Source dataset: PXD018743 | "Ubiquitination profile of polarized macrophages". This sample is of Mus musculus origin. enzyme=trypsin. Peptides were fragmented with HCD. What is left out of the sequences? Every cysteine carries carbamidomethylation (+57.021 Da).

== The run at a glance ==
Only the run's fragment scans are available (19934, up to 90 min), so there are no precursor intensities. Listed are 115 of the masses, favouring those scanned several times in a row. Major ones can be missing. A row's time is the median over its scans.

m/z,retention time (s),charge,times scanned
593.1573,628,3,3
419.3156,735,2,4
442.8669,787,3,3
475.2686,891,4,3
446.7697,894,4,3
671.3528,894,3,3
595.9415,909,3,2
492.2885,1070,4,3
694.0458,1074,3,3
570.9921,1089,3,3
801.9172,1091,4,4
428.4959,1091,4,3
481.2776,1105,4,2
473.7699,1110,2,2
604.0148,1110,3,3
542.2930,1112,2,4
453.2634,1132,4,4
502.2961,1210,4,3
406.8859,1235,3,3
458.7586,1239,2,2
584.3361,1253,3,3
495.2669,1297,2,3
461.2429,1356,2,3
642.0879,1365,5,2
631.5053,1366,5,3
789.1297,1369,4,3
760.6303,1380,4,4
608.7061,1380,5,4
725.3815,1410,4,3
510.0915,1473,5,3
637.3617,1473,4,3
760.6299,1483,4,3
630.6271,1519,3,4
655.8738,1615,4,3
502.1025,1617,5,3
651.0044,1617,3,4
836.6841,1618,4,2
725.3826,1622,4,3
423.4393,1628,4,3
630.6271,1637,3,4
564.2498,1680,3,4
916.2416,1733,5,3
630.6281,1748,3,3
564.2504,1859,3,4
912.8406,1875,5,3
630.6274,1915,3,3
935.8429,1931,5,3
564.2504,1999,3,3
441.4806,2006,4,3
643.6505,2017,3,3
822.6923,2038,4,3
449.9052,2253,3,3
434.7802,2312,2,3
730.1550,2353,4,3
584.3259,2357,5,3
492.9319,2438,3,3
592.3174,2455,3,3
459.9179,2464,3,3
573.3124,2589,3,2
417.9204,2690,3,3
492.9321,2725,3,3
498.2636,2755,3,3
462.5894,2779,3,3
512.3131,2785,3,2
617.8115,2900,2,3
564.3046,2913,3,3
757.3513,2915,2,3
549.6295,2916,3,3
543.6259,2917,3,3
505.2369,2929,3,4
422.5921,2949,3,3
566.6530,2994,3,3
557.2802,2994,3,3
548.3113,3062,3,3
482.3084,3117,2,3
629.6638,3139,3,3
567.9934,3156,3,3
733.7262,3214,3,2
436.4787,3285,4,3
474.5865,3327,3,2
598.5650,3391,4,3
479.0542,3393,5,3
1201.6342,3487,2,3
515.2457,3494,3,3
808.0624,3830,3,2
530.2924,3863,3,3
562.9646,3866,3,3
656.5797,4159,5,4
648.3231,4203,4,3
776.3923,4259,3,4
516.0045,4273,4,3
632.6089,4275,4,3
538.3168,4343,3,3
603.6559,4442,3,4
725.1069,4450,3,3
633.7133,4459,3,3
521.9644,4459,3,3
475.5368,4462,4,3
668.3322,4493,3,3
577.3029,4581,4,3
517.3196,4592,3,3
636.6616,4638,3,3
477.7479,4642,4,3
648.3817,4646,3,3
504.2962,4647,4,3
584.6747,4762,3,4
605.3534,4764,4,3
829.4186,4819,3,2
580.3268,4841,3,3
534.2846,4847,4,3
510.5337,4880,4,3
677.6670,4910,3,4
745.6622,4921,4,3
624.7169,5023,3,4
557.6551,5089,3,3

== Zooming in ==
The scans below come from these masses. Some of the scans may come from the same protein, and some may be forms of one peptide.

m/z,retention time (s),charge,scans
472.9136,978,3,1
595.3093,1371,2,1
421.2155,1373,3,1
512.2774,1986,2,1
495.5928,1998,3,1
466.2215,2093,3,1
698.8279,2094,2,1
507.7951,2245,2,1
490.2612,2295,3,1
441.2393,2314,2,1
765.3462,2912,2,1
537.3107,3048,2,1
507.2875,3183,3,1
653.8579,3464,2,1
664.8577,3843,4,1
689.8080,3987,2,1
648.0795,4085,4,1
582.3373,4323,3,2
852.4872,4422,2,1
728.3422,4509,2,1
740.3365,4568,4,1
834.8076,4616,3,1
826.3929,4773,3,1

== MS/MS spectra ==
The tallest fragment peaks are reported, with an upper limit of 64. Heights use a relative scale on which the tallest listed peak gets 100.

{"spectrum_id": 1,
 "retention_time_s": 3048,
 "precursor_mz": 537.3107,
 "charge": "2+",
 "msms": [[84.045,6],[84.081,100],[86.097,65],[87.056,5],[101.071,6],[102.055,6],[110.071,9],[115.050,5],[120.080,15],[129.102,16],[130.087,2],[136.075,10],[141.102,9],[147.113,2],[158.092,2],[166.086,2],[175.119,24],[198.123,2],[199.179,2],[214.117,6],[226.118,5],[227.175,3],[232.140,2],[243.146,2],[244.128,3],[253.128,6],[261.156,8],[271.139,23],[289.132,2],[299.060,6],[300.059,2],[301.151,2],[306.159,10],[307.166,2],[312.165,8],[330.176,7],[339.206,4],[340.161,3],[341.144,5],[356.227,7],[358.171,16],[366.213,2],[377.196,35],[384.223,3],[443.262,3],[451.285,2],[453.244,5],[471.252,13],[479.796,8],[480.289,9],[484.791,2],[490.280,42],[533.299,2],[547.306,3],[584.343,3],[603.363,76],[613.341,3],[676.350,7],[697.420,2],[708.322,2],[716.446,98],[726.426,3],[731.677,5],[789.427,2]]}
Ions assigned: 86.097 = imm. L/I; 158.092 = y1-NH3; 175.119 = y1; 199.179 = int. LL-CO; 227.175 = int. LL; 289.132 = y2-NH3; 306.159 = y2; 330.176 = a2; 340.161 = b2-H2O; 341.144 = b2-NH3; 356.227 = int. K[+114.0429]L; 358.171 = b2; 377.196 = y3; 443.262 = a3; 453.244 = b3-H2O; 471.252 = b3; 479.796 = y7(2+); 490.280 = y4; 584.343 = b4; 603.363 = y5; 697.420 = b5; 716.446 = y6
Top hit: DK[+114.0429]LLLAMR (very high, 99%)
Source protein: Schlafen family member 5 (Slfn5, Q8CBA2)

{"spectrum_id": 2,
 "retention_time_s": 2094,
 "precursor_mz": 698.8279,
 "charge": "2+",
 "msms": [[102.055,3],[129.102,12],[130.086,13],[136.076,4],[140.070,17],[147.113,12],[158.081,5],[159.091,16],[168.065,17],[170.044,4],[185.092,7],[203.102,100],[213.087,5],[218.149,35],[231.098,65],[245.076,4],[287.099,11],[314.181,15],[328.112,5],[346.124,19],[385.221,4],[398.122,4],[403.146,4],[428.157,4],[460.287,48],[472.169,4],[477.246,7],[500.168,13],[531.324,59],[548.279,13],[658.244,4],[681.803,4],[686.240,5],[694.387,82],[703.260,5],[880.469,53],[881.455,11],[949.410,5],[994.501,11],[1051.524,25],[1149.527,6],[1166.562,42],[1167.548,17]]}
Ions assigned: 102.055 = imm. E; 129.102 = y1-H2O; 130.086 = y1-NH3; 136.076 = imm. Y; 147.113 = y1; 159.091 = imm. W; 203.102 = a2; 213.087 = b2-H2O; 218.149 = y2; 231.098 = b2; 245.076 = int. ED; 287.099 = int. DGN; 314.181 = int. AK[+114.0429]; 328.112 = b3-H2O; 346.124 = b3; 385.221 = int. AK[+114.0429]A; 403.146 = b4; 460.287 = y3; 477.246 = int. YAK[+114.0429]; 500.168 = b5-NH3; 531.324 = y4; 548.279 = int. YAK[+114.0429]A; 686.240 = b6-NH3; 694.387 = y5; 703.260 = b6; 880.469 = y6; 994.501 = y7; 1051.524 = y8; 1149.527 = y9-NH3; 1166.562 = y9
Top hit: TEDGNWYAK[+114.0429]AK (very high, 99%)
Source protein: Schlafen family member 5 (Slfn5, Q8CBA2)

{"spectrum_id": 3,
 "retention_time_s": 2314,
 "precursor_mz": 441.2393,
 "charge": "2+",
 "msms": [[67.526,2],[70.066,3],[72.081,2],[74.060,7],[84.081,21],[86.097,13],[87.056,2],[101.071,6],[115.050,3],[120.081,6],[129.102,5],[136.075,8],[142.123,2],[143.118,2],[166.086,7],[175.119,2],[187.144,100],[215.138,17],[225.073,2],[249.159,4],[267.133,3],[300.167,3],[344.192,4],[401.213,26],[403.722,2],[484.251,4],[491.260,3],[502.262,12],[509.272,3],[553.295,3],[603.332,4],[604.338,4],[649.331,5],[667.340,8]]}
Ions assigned: 74.060 = a1; 86.097 = imm. L/I; 120.081 = imm. F; 166.086 = y1; 187.144 = a2; 215.138 = b2; 267.133 = y2; 300.167 = int. GK[+114.0429]; 344.192 = int. K[+114.0429]T; 401.213 = int. TGK[+114.0429]; 491.260 = y3-H2O; 502.262 = int. TGK[+114.0429]T; 509.272 = y3; 649.331 = y5-H2O; 667.340 = y5
Top hit: TITGK[+114.0429]TF (very high, 98%)
Source protein: Actin-related protein 2/3 complex subunit 2 (Arpc2, Q9CVB6)

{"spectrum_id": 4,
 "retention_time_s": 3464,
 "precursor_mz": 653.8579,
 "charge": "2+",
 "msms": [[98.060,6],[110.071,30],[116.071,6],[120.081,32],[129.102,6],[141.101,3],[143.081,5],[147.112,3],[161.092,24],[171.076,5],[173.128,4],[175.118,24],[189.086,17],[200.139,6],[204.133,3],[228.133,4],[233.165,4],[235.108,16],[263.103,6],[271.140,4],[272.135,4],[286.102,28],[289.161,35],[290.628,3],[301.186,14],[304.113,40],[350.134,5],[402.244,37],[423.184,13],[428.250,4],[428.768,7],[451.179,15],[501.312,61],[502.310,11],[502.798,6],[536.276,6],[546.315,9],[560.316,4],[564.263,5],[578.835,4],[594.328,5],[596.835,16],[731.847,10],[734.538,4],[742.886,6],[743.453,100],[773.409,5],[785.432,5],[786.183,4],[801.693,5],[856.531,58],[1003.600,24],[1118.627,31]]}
Ions assigned: 120.081 = imm. F; 161.092 = a2; 171.076 = b2-H2O; 175.118 = y1; 189.086 = b2; 200.139 = int. LN-CO; 228.133 = int. LN; 235.108 = int. DF-CO; 263.103 = int. DF; 272.135 = y2-NH3; 286.102 = b3-H2O; 289.161 = y2; 304.113 = b3; 350.134 = int. SDF; 402.244 = y3; 423.184 = a4; 428.768 = y6(2+); 451.179 = b4; 501.312 = y4; 502.310 = y7(2+); 564.263 = b5; 594.328 = y9-H2O(2+); 743.453 = y5; 856.531 = y6; 1003.600 = y7; 1118.627 = y8
Top hit: TSDFLK[+114.0429]VLNR (very high, 99%)
Source protein: Actin-related protein 2/3 complex subunit 2 (Arpc2, Q9CVB6)

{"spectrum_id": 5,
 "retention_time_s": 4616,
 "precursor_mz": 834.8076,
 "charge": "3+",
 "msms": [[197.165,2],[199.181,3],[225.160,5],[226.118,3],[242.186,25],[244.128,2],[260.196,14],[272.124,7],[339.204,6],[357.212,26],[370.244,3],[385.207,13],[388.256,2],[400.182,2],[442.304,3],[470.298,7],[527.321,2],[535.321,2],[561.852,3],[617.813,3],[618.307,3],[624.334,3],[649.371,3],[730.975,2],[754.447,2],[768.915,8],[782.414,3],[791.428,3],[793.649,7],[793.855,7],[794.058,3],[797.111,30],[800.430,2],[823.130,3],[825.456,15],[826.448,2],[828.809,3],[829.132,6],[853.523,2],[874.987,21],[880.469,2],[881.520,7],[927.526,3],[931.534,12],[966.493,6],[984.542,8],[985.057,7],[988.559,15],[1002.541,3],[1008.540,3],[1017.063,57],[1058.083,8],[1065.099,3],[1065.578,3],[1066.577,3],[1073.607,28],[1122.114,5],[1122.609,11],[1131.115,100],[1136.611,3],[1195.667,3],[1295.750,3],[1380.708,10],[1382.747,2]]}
Ions assigned: 225.160 = b2-NH3; 242.186 = b2; 244.128 = int. KD; 260.196 = y2; 339.204 = b3-H2O; 357.212 = b3; 370.244 = y3-H2O; 388.256 = y3; 400.182 = int. DLGN; 442.304 = a4; 470.298 = b4; 527.321 = b5; 535.321 = y4; 561.852 = b10(2+); 624.334 = b6-NH3; 649.371 = y5; 754.447 = b7; 768.915 = y13(2+); 797.111 = y21(3+); 825.456 = y14(2+); 828.809 = precursor-H2O(3+); 829.132 = precursor-NH3(3+); 853.523 = b8; 874.987 = y15(2+); 927.526 = b17(2+); 931.534 = y16(2+); 966.493 = y8; 984.542 = b18(2+); 988.559 = y17(2+); 1008.540 = y18-NH3(2+); 1017.063 = y18(2+); 1058.083 = b19(2+); 1065.099 = y19-NH3(2+); 1073.607 = y19(2+); 1122.114 = b20(2+); 1122.609 = y20-NH3(2+); 1131.115 = y20(2+); 1136.611 = y10; 1380.708 = y12
Top hit: LKDLGNLVLRPFGLSTENFQIK (very high, 99%)
Source protein: Tetratricopeptide repeat protein 1 (Ttc1, Q91Z38)

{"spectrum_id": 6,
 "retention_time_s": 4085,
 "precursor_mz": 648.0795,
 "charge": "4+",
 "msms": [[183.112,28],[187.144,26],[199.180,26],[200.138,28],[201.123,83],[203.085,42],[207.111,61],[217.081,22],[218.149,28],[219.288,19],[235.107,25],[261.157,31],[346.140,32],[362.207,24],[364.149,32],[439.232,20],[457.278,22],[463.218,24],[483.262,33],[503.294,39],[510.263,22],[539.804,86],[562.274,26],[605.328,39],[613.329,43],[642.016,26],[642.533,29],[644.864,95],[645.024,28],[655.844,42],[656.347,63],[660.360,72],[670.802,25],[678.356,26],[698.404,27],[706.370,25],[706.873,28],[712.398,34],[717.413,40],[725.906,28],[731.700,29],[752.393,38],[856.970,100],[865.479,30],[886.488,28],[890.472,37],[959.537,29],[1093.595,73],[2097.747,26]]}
Ions assigned: 207.111 = a2; 235.107 = b2; 261.157 = y2; 346.140 = b3-H2O; 364.149 = b3; 457.278 = int. TLK[+114.0429]; 463.218 = b4; 503.294 = y3; 605.328 = y9(2+); 660.360 = y10-H2O(2+); 717.413 = y5; 725.906 = y11(2+)
Top hit: FSEVQGTENFIQHNLQTLK[+114.0429]NK (high, 90%)
Source protein: Lysophosphatidic acid receptor 6 (Lpar6, Q8BMC0)

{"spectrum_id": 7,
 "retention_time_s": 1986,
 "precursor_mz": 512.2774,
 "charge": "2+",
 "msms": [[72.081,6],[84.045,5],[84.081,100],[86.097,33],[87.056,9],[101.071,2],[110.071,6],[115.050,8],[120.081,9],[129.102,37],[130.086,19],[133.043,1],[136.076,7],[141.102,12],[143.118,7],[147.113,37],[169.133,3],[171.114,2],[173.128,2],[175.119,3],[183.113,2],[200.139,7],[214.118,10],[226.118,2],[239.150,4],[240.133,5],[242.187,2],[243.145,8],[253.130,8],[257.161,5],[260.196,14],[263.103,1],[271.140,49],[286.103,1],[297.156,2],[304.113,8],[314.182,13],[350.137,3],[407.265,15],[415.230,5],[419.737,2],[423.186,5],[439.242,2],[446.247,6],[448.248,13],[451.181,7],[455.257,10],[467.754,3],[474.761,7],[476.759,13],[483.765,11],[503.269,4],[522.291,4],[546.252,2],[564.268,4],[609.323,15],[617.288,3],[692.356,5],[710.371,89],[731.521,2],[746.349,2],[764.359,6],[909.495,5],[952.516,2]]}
Ions assigned: 84.081 = imm. K-NH3; 86.097 = imm. L/I; 120.081 = imm. F; 129.102 = y1-H2O; 130.086 = y1-NH3; 147.113 = y1; 242.187 = y2-H2O; 260.196 = y2; 263.103 = int. DF; 286.103 = int. TSD-H2O; 297.156 = b2-NH3; 304.113 = int. TSD; 314.182 = b2; 350.137 = int. SDF; 407.265 = y3; 415.230 = b3; 451.181 = int. TSDF; 467.754 = y7-H2O(2+); 476.759 = y7(2+); 503.269 = precursor-H2O(2+); 522.291 = y4; 546.252 = int. K[+114.0429]TSD; 609.323 = y5; 617.288 = b5; 692.356 = y6-H2O; 710.371 = y6; 746.349 = b6-H2O; 764.359 = b6; 952.516 = y7
Top hit: AK[+114.0429]TSDFLK (very high, 99%)
Source protein: Actin-related protein 2/3 complex subunit 2 (Arpc2, Q9CVB6)

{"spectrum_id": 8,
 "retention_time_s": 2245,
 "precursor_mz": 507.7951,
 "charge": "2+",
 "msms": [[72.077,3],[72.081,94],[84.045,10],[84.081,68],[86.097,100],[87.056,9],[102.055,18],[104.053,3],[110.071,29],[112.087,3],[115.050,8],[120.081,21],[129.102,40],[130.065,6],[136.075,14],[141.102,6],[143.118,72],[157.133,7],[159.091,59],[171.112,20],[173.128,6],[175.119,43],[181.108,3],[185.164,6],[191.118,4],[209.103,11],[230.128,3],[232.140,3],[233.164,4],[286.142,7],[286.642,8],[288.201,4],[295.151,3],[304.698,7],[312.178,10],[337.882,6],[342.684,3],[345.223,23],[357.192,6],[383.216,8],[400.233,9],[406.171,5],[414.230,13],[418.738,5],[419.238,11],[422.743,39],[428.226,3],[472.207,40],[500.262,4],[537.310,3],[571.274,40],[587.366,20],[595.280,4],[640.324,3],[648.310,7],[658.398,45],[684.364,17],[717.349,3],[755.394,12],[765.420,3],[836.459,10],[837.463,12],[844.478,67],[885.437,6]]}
Ions assigned: 72.081 = imm. V; 86.097 = imm. L/I; 112.087 = imm. R-NH3; 143.118 = a2; 159.091 = imm. W; 171.112 = b2; 175.119 = y1; 288.201 = y2; 345.223 = y3; 357.192 = b3; 400.233 = a4; 414.230 = y6-NH3(2+); 422.743 = y6(2+); 428.226 = b4; 500.262 = int. WAK[+114.0429]; 587.366 = y4; 658.398 = y5; 844.478 = y6
Top hit: AVWAK[+114.0429]GIR (very high, 99%)
Source protein: Large ribosomal subunit protein eL31 (Rpl31, P62900)
Probably co-isolated: KLHASVEALVCHR (3+, m/z 507.28): 312.178 = y2; 472.207 = y3; 537.310 = b5; 571.274 = y4; 684.364 = y5; 755.394 = y6; 765.420 = b7; 836.459 = b8

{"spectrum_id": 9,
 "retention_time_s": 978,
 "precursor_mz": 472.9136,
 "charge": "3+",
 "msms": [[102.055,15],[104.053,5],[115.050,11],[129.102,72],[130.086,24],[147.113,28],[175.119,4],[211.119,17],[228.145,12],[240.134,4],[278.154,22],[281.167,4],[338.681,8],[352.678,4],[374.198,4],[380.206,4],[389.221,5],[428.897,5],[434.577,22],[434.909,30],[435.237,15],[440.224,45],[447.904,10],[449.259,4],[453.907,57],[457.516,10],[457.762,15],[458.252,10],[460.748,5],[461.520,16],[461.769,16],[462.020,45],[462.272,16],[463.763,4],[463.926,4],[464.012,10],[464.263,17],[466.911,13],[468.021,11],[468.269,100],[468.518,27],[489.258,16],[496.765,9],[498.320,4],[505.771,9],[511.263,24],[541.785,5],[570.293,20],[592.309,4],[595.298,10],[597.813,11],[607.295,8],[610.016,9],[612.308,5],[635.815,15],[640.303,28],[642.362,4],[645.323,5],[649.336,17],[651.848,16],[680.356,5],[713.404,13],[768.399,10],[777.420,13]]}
Ions assigned: 102.055 = imm. E; 104.053 = imm. M; 129.102 = y1-H2O; 130.086 = y1-NH3; 147.113 = y1; 211.119 = b2-NH3; 228.145 = b2; 278.154 = y2; 389.221 = y5(2+); 440.224 = b4; 466.911 = precursor-H2O(3+); 489.258 = y7(2+); 496.765 = b8-H2O(2+); 505.771 = b8(2+); 511.263 = b5; 570.293 = b9(2+); 595.298 = y9(2+); 612.308 = a6; 635.815 = b10(2+); 640.303 = b6; 649.336 = y4; 768.399 = b7; 777.420 = y5
Top hit: ARPDAEKK[+114.0429]EMK (very high, 99%)
Source protein: Actin-related protein 2/3 complex subunit 2 (Arpc2, Q9CVB6)

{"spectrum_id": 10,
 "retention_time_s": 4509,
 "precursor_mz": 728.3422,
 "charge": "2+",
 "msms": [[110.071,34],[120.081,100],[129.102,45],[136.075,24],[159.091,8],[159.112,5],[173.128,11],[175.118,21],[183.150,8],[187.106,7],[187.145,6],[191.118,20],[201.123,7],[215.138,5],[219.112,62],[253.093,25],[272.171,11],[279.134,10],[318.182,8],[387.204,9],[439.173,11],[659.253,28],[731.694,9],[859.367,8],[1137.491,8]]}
Ions assigned: none
Top hit: not identified

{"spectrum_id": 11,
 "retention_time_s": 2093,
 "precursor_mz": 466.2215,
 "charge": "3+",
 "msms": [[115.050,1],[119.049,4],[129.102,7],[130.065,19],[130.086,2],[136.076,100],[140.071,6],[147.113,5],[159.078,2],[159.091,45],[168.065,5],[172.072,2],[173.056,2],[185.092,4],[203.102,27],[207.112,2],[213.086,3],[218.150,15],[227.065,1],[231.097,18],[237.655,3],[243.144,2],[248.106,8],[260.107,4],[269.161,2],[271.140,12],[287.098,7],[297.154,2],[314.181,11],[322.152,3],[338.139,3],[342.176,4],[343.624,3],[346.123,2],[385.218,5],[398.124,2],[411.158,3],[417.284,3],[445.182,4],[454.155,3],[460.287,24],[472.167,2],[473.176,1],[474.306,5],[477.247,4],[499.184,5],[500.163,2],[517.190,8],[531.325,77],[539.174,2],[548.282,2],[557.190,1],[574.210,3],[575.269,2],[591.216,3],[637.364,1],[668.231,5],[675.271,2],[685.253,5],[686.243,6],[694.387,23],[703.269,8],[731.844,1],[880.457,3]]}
The same neutral mass as scan 2, in a different charge state and at about the same time. Shared peaks include scan 2's b2, b3, b6, y1, y2, y3, y4 and y5.
Ions assigned: 129.102 = y1-H2O; 130.086 = y1-NH3; 136.076 = imm. Y; 147.113 = y1; 159.091 = imm. W; 172.072 = int. GN; 173.056 = int. DG; 203.102 = a2; 213.086 = b2-H2O; 218.150 = y2; 231.097 = b2; 287.098 = int. DGN; 314.181 = int. AK[+114.0429]; 346.123 = b3; 385.218 = int. AK[+114.0429]A; 460.287 = y3; 473.176 = int. DGNW; 477.247 = int. YAK[+114.0429]; 500.163 = b5-NH3; 517.190 = b5; 531.325 = y4; 548.282 = int. YAK[+114.0429]A; 575.269 = y9-NH3(2+); 675.271 = a6; 685.253 = b6-H2O; 686.243 = b6-NH3; 694.387 = y5; 703.269 = b6
Top hit: TEDGNWYAK[+114.0429]AK (very high, 99%)
Source protein: Schlafen family member 5 (Slfn5, Q8CBA2)

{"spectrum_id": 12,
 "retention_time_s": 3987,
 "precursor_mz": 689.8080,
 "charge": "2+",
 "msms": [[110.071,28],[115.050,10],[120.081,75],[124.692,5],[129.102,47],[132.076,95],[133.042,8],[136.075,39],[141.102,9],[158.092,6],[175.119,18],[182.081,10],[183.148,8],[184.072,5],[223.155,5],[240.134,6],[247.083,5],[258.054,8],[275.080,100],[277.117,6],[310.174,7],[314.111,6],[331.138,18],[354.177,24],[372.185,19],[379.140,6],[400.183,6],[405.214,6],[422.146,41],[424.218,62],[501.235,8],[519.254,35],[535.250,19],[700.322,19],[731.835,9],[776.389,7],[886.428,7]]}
Ions assigned: 120.081 = imm. F; 133.042 = imm. C(cam); 136.075 = imm. Y; 182.081 = y1; 247.083 = a2; 258.054 = b2-NH3; 275.080 = b2; 277.117 = int. FE; 354.177 = int. EK[+114.0429]-H2O; 372.185 = int. EK[+114.0429]; 379.140 = int. CFA; 405.214 = int. FASV; 422.146 = b3; 424.218 = y2; 519.254 = int. FEK[+114.0429]; 535.250 = y3-H2O; 700.322 = y4; 886.428 = y6
Top hit: NCFASVFEK[+114.0429]Y (very high, 99%)
Source protein: Actin-related protein 2/3 complex subunit 2 (Arpc2, Q9CVB6)

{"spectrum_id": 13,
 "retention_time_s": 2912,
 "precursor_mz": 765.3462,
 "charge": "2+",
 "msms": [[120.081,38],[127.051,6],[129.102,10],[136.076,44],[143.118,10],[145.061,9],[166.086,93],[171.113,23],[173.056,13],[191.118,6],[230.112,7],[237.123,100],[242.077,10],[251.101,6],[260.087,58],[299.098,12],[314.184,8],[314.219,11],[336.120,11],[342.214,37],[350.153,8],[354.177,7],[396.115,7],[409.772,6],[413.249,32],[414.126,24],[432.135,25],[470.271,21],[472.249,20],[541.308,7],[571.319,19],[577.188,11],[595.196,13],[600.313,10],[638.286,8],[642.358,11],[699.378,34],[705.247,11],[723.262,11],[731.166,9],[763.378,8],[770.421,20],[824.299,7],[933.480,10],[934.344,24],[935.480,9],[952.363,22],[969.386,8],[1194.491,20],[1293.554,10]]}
Ions assigned: none
Top hit: no peptide assigned

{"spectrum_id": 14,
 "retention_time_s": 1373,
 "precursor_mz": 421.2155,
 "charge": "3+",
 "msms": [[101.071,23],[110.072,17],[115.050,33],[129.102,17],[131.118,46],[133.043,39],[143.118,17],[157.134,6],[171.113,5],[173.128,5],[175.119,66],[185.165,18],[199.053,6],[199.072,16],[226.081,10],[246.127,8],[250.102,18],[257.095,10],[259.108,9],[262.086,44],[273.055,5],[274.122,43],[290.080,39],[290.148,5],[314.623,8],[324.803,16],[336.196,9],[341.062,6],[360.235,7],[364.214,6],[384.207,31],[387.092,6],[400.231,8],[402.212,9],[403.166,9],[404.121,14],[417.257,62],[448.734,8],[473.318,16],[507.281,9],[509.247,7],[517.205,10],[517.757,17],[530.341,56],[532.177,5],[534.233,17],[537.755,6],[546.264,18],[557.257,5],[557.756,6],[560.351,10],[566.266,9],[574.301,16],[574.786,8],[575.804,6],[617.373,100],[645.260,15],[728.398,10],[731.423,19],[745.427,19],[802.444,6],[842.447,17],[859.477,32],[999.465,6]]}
Ions assigned: 101.071 = imm. Q; 133.043 = imm. C(cam); 175.119 = y1; 246.127 = a2; 262.086 = int. CE-CO; 274.122 = b2; 290.080 = int. CE; 364.214 = y5-H2O(2+); 400.231 = y2-NH3; 403.166 = b3; 404.121 = int. CEN; 417.257 = y2; 517.205 = b4; 530.341 = y3; 566.266 = y8-NH3(2+); 574.786 = y8(2+); 617.373 = y4; 645.260 = b5; 728.398 = y5-NH3; 745.427 = y5; 842.447 = y6-NH3; 859.477 = y6
Top hit: ICENQSLK[+114.0429]R (very high, 99%)
Source protein: Schlafen family member 5 (Slfn5, Q8CBA2)

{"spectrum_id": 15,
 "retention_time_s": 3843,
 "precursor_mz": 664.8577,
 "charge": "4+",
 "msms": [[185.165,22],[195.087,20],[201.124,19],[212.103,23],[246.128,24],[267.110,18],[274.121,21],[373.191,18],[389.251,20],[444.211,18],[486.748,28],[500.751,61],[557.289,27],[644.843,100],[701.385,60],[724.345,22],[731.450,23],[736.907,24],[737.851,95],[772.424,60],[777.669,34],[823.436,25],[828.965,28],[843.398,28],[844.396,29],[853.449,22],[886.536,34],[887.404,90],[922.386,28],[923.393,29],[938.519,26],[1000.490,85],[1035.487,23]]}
Ions assigned: 444.211 = b7(2+); 500.751 = b8(2+); 557.289 = b9(2+); 644.843 = y13(2+); 701.385 = y14(2+); 724.345 = b6; 736.907 = y15(2+); 772.424 = y16(2+); 828.965 = y17(2+); 886.536 = y8; 887.404 = b7; 1000.490 = b8
Top hit: M[+15.9949]RYVASYLLAALGGNSSPSAKDIKK (high, 90%)
Source protein: Large ribosomal subunit protein P2 (Rplp2, P99027)

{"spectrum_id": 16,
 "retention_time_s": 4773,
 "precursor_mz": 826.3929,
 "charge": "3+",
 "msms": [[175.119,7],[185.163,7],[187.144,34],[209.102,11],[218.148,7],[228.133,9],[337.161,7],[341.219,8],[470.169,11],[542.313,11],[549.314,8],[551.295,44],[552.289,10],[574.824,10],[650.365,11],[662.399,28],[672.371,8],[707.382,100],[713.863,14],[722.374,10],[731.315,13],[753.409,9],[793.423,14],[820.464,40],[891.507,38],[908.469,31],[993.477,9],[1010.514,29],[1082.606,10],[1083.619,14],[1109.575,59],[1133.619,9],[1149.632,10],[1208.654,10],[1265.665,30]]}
Ions assigned: 175.119 = y1; 187.144 = a2; 341.219 = int. ALGV; 551.295 = y5; 650.365 = y6; 707.382 = y7; 820.464 = y8; 891.507 = y9
Top hit: LTDSQNFDEYMK[+114.0429]ALGVGFATR (high, 90%)
Source protein: Fatty acid-binding protein, brain (Fabp7, P51880)

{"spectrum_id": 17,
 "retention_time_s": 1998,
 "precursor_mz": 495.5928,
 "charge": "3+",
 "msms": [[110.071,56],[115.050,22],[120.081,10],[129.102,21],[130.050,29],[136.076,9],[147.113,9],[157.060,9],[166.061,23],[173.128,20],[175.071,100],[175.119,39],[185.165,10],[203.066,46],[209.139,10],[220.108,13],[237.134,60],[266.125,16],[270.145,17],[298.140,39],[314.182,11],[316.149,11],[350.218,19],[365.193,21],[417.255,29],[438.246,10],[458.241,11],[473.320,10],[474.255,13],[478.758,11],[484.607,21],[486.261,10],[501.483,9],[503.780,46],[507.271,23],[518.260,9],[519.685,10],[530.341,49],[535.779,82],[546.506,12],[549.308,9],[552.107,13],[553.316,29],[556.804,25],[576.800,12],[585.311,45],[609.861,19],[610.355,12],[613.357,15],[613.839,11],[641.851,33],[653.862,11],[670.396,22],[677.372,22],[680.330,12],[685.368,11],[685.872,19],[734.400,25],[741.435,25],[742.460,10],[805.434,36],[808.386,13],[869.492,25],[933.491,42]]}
Ions assigned: 110.071 = imm. H; 175.071 = a2; 175.119 = y1; 203.066 = b2; 209.139 = int. VH-CO; 237.134 = int. VH; 266.125 = int. HQ; 298.140 = b3-H2O; 316.149 = b3; 350.218 = int. IVH; 365.193 = int. VHQ; 417.255 = y2; 474.255 = precursor-CH4SO(3+); 503.780 = y8-CH4SO(2+); 530.341 = y3; 535.779 = y8(2+); 553.316 = y9-CH4SO(2+); 576.800 = y9-NH3(2+); 585.311 = y9(2+); 641.851 = y10(2+); 670.396 = y5-CH4SO; 677.372 = y4; 680.330 = b6; 685.368 = y11(2+); 734.400 = y5; 741.435 = y6-CH4SO; 805.434 = y6; 808.386 = b8; 869.492 = y7-CH4SO; 933.491 = y7
Top hit: DSIVHQAGM[+15.9949]LK[+114.0429]R (very high, 99%)
Source protein: Actin-related protein 2/3 complex subunit 2 (Arpc2, Q9CVB6)

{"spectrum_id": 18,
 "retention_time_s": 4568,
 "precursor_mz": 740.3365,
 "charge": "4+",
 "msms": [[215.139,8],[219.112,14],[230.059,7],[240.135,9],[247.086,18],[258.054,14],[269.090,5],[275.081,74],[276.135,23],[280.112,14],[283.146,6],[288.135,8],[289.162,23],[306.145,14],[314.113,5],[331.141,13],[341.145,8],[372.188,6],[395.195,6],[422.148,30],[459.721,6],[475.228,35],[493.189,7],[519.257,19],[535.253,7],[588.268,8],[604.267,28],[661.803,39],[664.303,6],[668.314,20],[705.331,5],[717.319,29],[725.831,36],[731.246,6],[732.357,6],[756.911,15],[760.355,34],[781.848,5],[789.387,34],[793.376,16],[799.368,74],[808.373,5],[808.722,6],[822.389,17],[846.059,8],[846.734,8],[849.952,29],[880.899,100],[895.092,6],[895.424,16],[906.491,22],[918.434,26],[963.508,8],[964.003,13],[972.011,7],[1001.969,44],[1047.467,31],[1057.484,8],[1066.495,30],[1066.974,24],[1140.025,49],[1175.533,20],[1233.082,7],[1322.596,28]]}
Ions assigned: 219.112 = int. FA; 247.086 = a2; 258.054 = b2-NH3; 275.081 = b2; 276.135 = int. FQ; 288.135 = int. FAS-H2O; 289.162 = y2; 306.145 = int. FAS; 372.188 = int. EK[+114.0429]; 395.195 = y7(2+); 422.148 = b3; 459.721 = y8(2+); 475.228 = y4; 493.189 = b4; 519.257 = int. FEK[+114.0429]; 535.253 = int. EK[+114.0429]Y; 588.268 = y10(2+); 604.267 = y5; 661.803 = y11(2+); 668.314 = y15(3+); 717.319 = y12-NH3(2+); 725.831 = y12(2+); 732.357 = y6; 760.355 = y17(3+); 789.387 = y7; 793.376 = y18(3+); 799.368 = y13(2+); 822.389 = y19(3+); 846.059 = y20(3+); 880.899 = y14(2+); 895.092 = y21(3+); 895.424 = y21(3+) iso1; 918.434 = y8; 1001.969 = y15(2+); 1047.467 = y9; 1057.484 = y16-H2O(2+); 1066.495 = y16(2+); 1140.025 = y17(2+); 1175.533 = y10; 1233.082 = y19(2+); 1322.596 = y11
Top hit: NCFASVFEK[+114.0429]YFQFQEEGKEGENR with an M+1 precursor (very high, 99%)
Source protein: Actin-related protein 2/3 complex subunit 2 (Arpc2, Q9CVB6)

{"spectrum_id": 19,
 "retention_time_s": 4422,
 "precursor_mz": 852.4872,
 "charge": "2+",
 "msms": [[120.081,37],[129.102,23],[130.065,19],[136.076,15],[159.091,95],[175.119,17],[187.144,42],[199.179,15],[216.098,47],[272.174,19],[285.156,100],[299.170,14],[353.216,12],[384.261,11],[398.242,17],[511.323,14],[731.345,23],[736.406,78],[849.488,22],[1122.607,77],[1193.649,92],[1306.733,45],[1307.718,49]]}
Ions assigned: 120.081 = imm. F; 129.102 = a2; 285.156 = b3; 299.170 = int. GQL; 398.242 = b4; 511.323 = b5; 736.406 = y6; 849.488 = y7; 1122.607 = y9; 1193.649 = y10; 1306.733 = y11
Top hit: VGQLLACLIGTQFRK (high, 90%)
Source protein: Myeloperoxidase (Mpo, P11247)

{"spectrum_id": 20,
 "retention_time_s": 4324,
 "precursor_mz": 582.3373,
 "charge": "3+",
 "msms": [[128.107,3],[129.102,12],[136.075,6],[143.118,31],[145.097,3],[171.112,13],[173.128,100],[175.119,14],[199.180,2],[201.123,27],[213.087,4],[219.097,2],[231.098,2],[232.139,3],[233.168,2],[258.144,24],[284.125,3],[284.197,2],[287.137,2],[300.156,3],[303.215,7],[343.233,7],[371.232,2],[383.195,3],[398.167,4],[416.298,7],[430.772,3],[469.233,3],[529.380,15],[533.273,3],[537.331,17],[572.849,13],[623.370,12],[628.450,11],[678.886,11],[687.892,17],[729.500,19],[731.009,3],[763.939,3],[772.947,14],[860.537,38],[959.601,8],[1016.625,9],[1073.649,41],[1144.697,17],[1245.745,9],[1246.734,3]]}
Ions assigned: none
Top hit: not identified

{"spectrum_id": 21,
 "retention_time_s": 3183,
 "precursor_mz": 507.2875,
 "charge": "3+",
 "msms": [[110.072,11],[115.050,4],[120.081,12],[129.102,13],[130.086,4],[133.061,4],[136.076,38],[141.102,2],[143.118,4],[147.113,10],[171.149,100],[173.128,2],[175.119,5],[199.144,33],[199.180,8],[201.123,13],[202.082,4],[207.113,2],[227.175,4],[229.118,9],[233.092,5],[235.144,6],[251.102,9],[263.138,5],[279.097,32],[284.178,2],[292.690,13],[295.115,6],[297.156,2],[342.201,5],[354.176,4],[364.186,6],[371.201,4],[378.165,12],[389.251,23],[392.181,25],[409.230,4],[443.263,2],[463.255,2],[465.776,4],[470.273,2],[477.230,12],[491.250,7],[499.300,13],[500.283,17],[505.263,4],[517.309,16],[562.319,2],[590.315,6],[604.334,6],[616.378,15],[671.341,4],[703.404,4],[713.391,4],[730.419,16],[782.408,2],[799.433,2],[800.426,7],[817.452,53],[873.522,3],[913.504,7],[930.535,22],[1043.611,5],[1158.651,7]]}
Ions assigned: 129.102 = y1-H2O; 130.086 = y1-NH3; 136.076 = imm. Y; 147.113 = y1; 171.149 = a2; 173.128 = int. LS-CO; 199.144 = b2; 199.180 = int. IL-CO; 201.123 = int. LS; 202.082 = int. SN; 227.175 = int. IL; 229.118 = int. DI; 235.144 = int. VY-CO; 251.102 = int. YD-CO; 263.138 = int. VY; 279.097 = int. YD; 342.201 = int. DIL; 371.201 = int. QK[+114.0429]; 378.165 = int. VYD; 389.251 = y2; 392.181 = int. YDI; 409.230 = y6(2+); 465.776 = y7(2+); 470.273 = int. VQK[+114.0429]; 477.230 = b4; 491.250 = int. VYDI; 499.300 = y3-H2O; 500.283 = y3-NH3; 505.263 = int. YDIL; 517.309 = y3; 562.319 = a5; 590.315 = b5; 616.378 = y4; 703.404 = b6; 713.391 = y5-NH3; 730.419 = y5; 799.433 = y6-H2O; 800.426 = y6-NH3; 817.452 = y6; 913.504 = y7-NH3; 930.535 = y7; 1043.611 = y8; 1158.651 = y9
Top hit: VVYDILSNVQK[+114.0429]K (very high, 99%)
Source protein: Sp140 nuclear body protein (Sp140, Q6NSQ5)

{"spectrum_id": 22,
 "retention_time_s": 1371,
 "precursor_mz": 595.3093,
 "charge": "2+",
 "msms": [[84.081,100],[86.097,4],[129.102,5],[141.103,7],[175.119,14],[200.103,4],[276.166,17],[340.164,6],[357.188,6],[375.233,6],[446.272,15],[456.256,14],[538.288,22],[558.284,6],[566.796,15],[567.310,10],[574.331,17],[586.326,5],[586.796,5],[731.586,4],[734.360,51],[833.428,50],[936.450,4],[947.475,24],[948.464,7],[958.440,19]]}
Ions assigned: 175.119 = y1; 200.103 = int. QA; 276.166 = y2; 340.164 = b2-NH3; 357.188 = b2; 375.233 = y3; 446.272 = y4; 456.256 = b3; 574.331 = y5; 586.796 = precursor-NH3(2+); 734.360 = y6; 833.428 = y7; 947.475 = y8
Top hit: K[+114.0429]NVCQAVTR (very high, 99%)
Source protein: Schlafen family member 5 (Slfn5, Q8CBA2)

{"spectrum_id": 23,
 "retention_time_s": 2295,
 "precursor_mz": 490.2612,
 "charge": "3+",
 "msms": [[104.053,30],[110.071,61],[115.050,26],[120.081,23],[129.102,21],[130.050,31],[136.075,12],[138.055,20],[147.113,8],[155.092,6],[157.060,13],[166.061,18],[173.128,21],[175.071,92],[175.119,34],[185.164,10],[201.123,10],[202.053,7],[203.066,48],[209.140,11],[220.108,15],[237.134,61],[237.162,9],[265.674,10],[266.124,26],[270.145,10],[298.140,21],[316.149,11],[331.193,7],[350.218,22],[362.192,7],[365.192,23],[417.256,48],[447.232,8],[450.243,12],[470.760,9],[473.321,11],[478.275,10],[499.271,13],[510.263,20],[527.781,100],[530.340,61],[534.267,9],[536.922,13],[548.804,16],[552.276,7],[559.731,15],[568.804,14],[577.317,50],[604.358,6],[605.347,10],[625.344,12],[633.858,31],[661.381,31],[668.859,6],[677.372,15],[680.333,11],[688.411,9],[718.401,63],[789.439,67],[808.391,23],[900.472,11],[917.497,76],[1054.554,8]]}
Compared with scan 17, the neutral mass is about 15.99 Da lighter. Recurring here: scan 17's b2, b3, b6, b8, y1, y2 and y3. Shifted by that mass, divided by the ion's charge: scan 17's y4 to 661.381, y5 to 718.401, y6 to 789.439, y7 to 917.497, y8(2+) to 527.781.
Ions assigned: 104.053 = imm. M; 110.071 = imm. H; 173.128 = int. SI-CO; 175.071 = a2; 175.119 = y1; 201.123 = int. SI; 203.066 = b2; 209.140 = int. VH-CO; 237.134 = int. VH; 265.674 = y3(2+); 266.124 = int. HQ; 298.140 = b3-H2O; 316.149 = b3; 331.193 = y4(2+); 350.218 = int. IVH; 365.192 = int. VHQ; 417.256 = y2; 478.275 = int. IVHQ; 527.781 = y8(2+); 530.340 = y3; 534.267 = b5-H2O; 552.276 = b5; 568.804 = y9-NH3(2+); 577.317 = y9(2+); 625.344 = y10-NH3(2+); 633.858 = y10(2+); 661.381 = y4; 668.859 = y11-NH3(2+); 677.372 = y11(2+); 680.333 = b6; 718.401 = y5; 789.439 = y6; 808.391 = b8; 900.472 = y7-NH3; 917.497 = y7; 1054.554 = y8
Top hit: DSIVHQAGMLK[+114.0429]R (very high, 99%)
Source protein: Actin-related protein 2/3 complex subunit 2 (Arpc2, Q9CVB6)

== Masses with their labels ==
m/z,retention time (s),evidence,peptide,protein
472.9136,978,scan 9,ARPDAEKK[+114.0429]EMK,Arpc2
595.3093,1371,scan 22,K[+114.0429]NVCQAVTR,Slfn5
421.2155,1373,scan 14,ICENQSLK[+114.0429]R,Slfn5
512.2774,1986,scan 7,AK[+114.0429]TSDFLK,Arpc2
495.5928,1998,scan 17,DSIVHQAGM[+15.9949]LK[+114.0429]R,Arpc2
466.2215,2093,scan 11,TEDGNWYAK[+114.0429]AK,Slfn5
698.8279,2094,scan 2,TEDGNWYAK[+114.0429]AK,Slfn5
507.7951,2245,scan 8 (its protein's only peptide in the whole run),AVWAK[+114.0429]GIR,Rpl31 (rests on one peptide)
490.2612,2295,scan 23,DSIVHQAGMLK[+114.0429]R,Arpc2
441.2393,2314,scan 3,TITGK[+114.0429]TF,Arpc2
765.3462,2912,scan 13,unassigned,-
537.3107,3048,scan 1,DK[+114.0429]LLLAMR,Slfn5
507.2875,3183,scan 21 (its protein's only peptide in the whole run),VVYDILSNVQK[+114.0429]K,Sp140 (rests on one peptide)
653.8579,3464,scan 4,TSDFLK[+114.0429]VLNR,Arpc2
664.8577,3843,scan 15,M[+15.9949]RYVASYLLAALGGNSSPSAKDIKK,Rplp2
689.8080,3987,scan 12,NCFASVFEK[+114.0429]Y,Arpc2
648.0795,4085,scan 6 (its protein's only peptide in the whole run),FSEVQGTENFIQHNLQTLK[+114.0429]NK,Lpar6 (rests on one peptide)
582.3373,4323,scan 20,unassigned,-
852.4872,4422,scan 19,VGQLLACLIGTQFRK,Mpo
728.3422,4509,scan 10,unassigned,-
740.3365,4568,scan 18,NCFASVFEK[+114.0429]YFQFQEEGKEGENR with an M+1 precursor,Arpc2
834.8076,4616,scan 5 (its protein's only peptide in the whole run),LKDLGNLVLRPFGLSTENFQIK,Ttc1 (rests on one peptide)
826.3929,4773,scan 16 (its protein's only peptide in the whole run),LTDSQNFDEYMK[+114.0429]ALGVGFATR,Fabp7 (rests on one peptide)

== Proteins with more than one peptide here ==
- Scans 1, 2, 11, 14 and 22: 4 peptides of Schlafen family member 5 (Slfn5, Q8CBA2). These scans cover residues 605-613, 618-626, 650-660 and 798-805 of its 884 residues.
- Scans 3, 4, 7, 9, 12, 17, 18 and 23: 7 peptides of Actin-related protein 2/3 complex subunit 2 (Arpc2, Q9CVB6). These scans cover residues 107-141 and 268-297 of its 300 residues.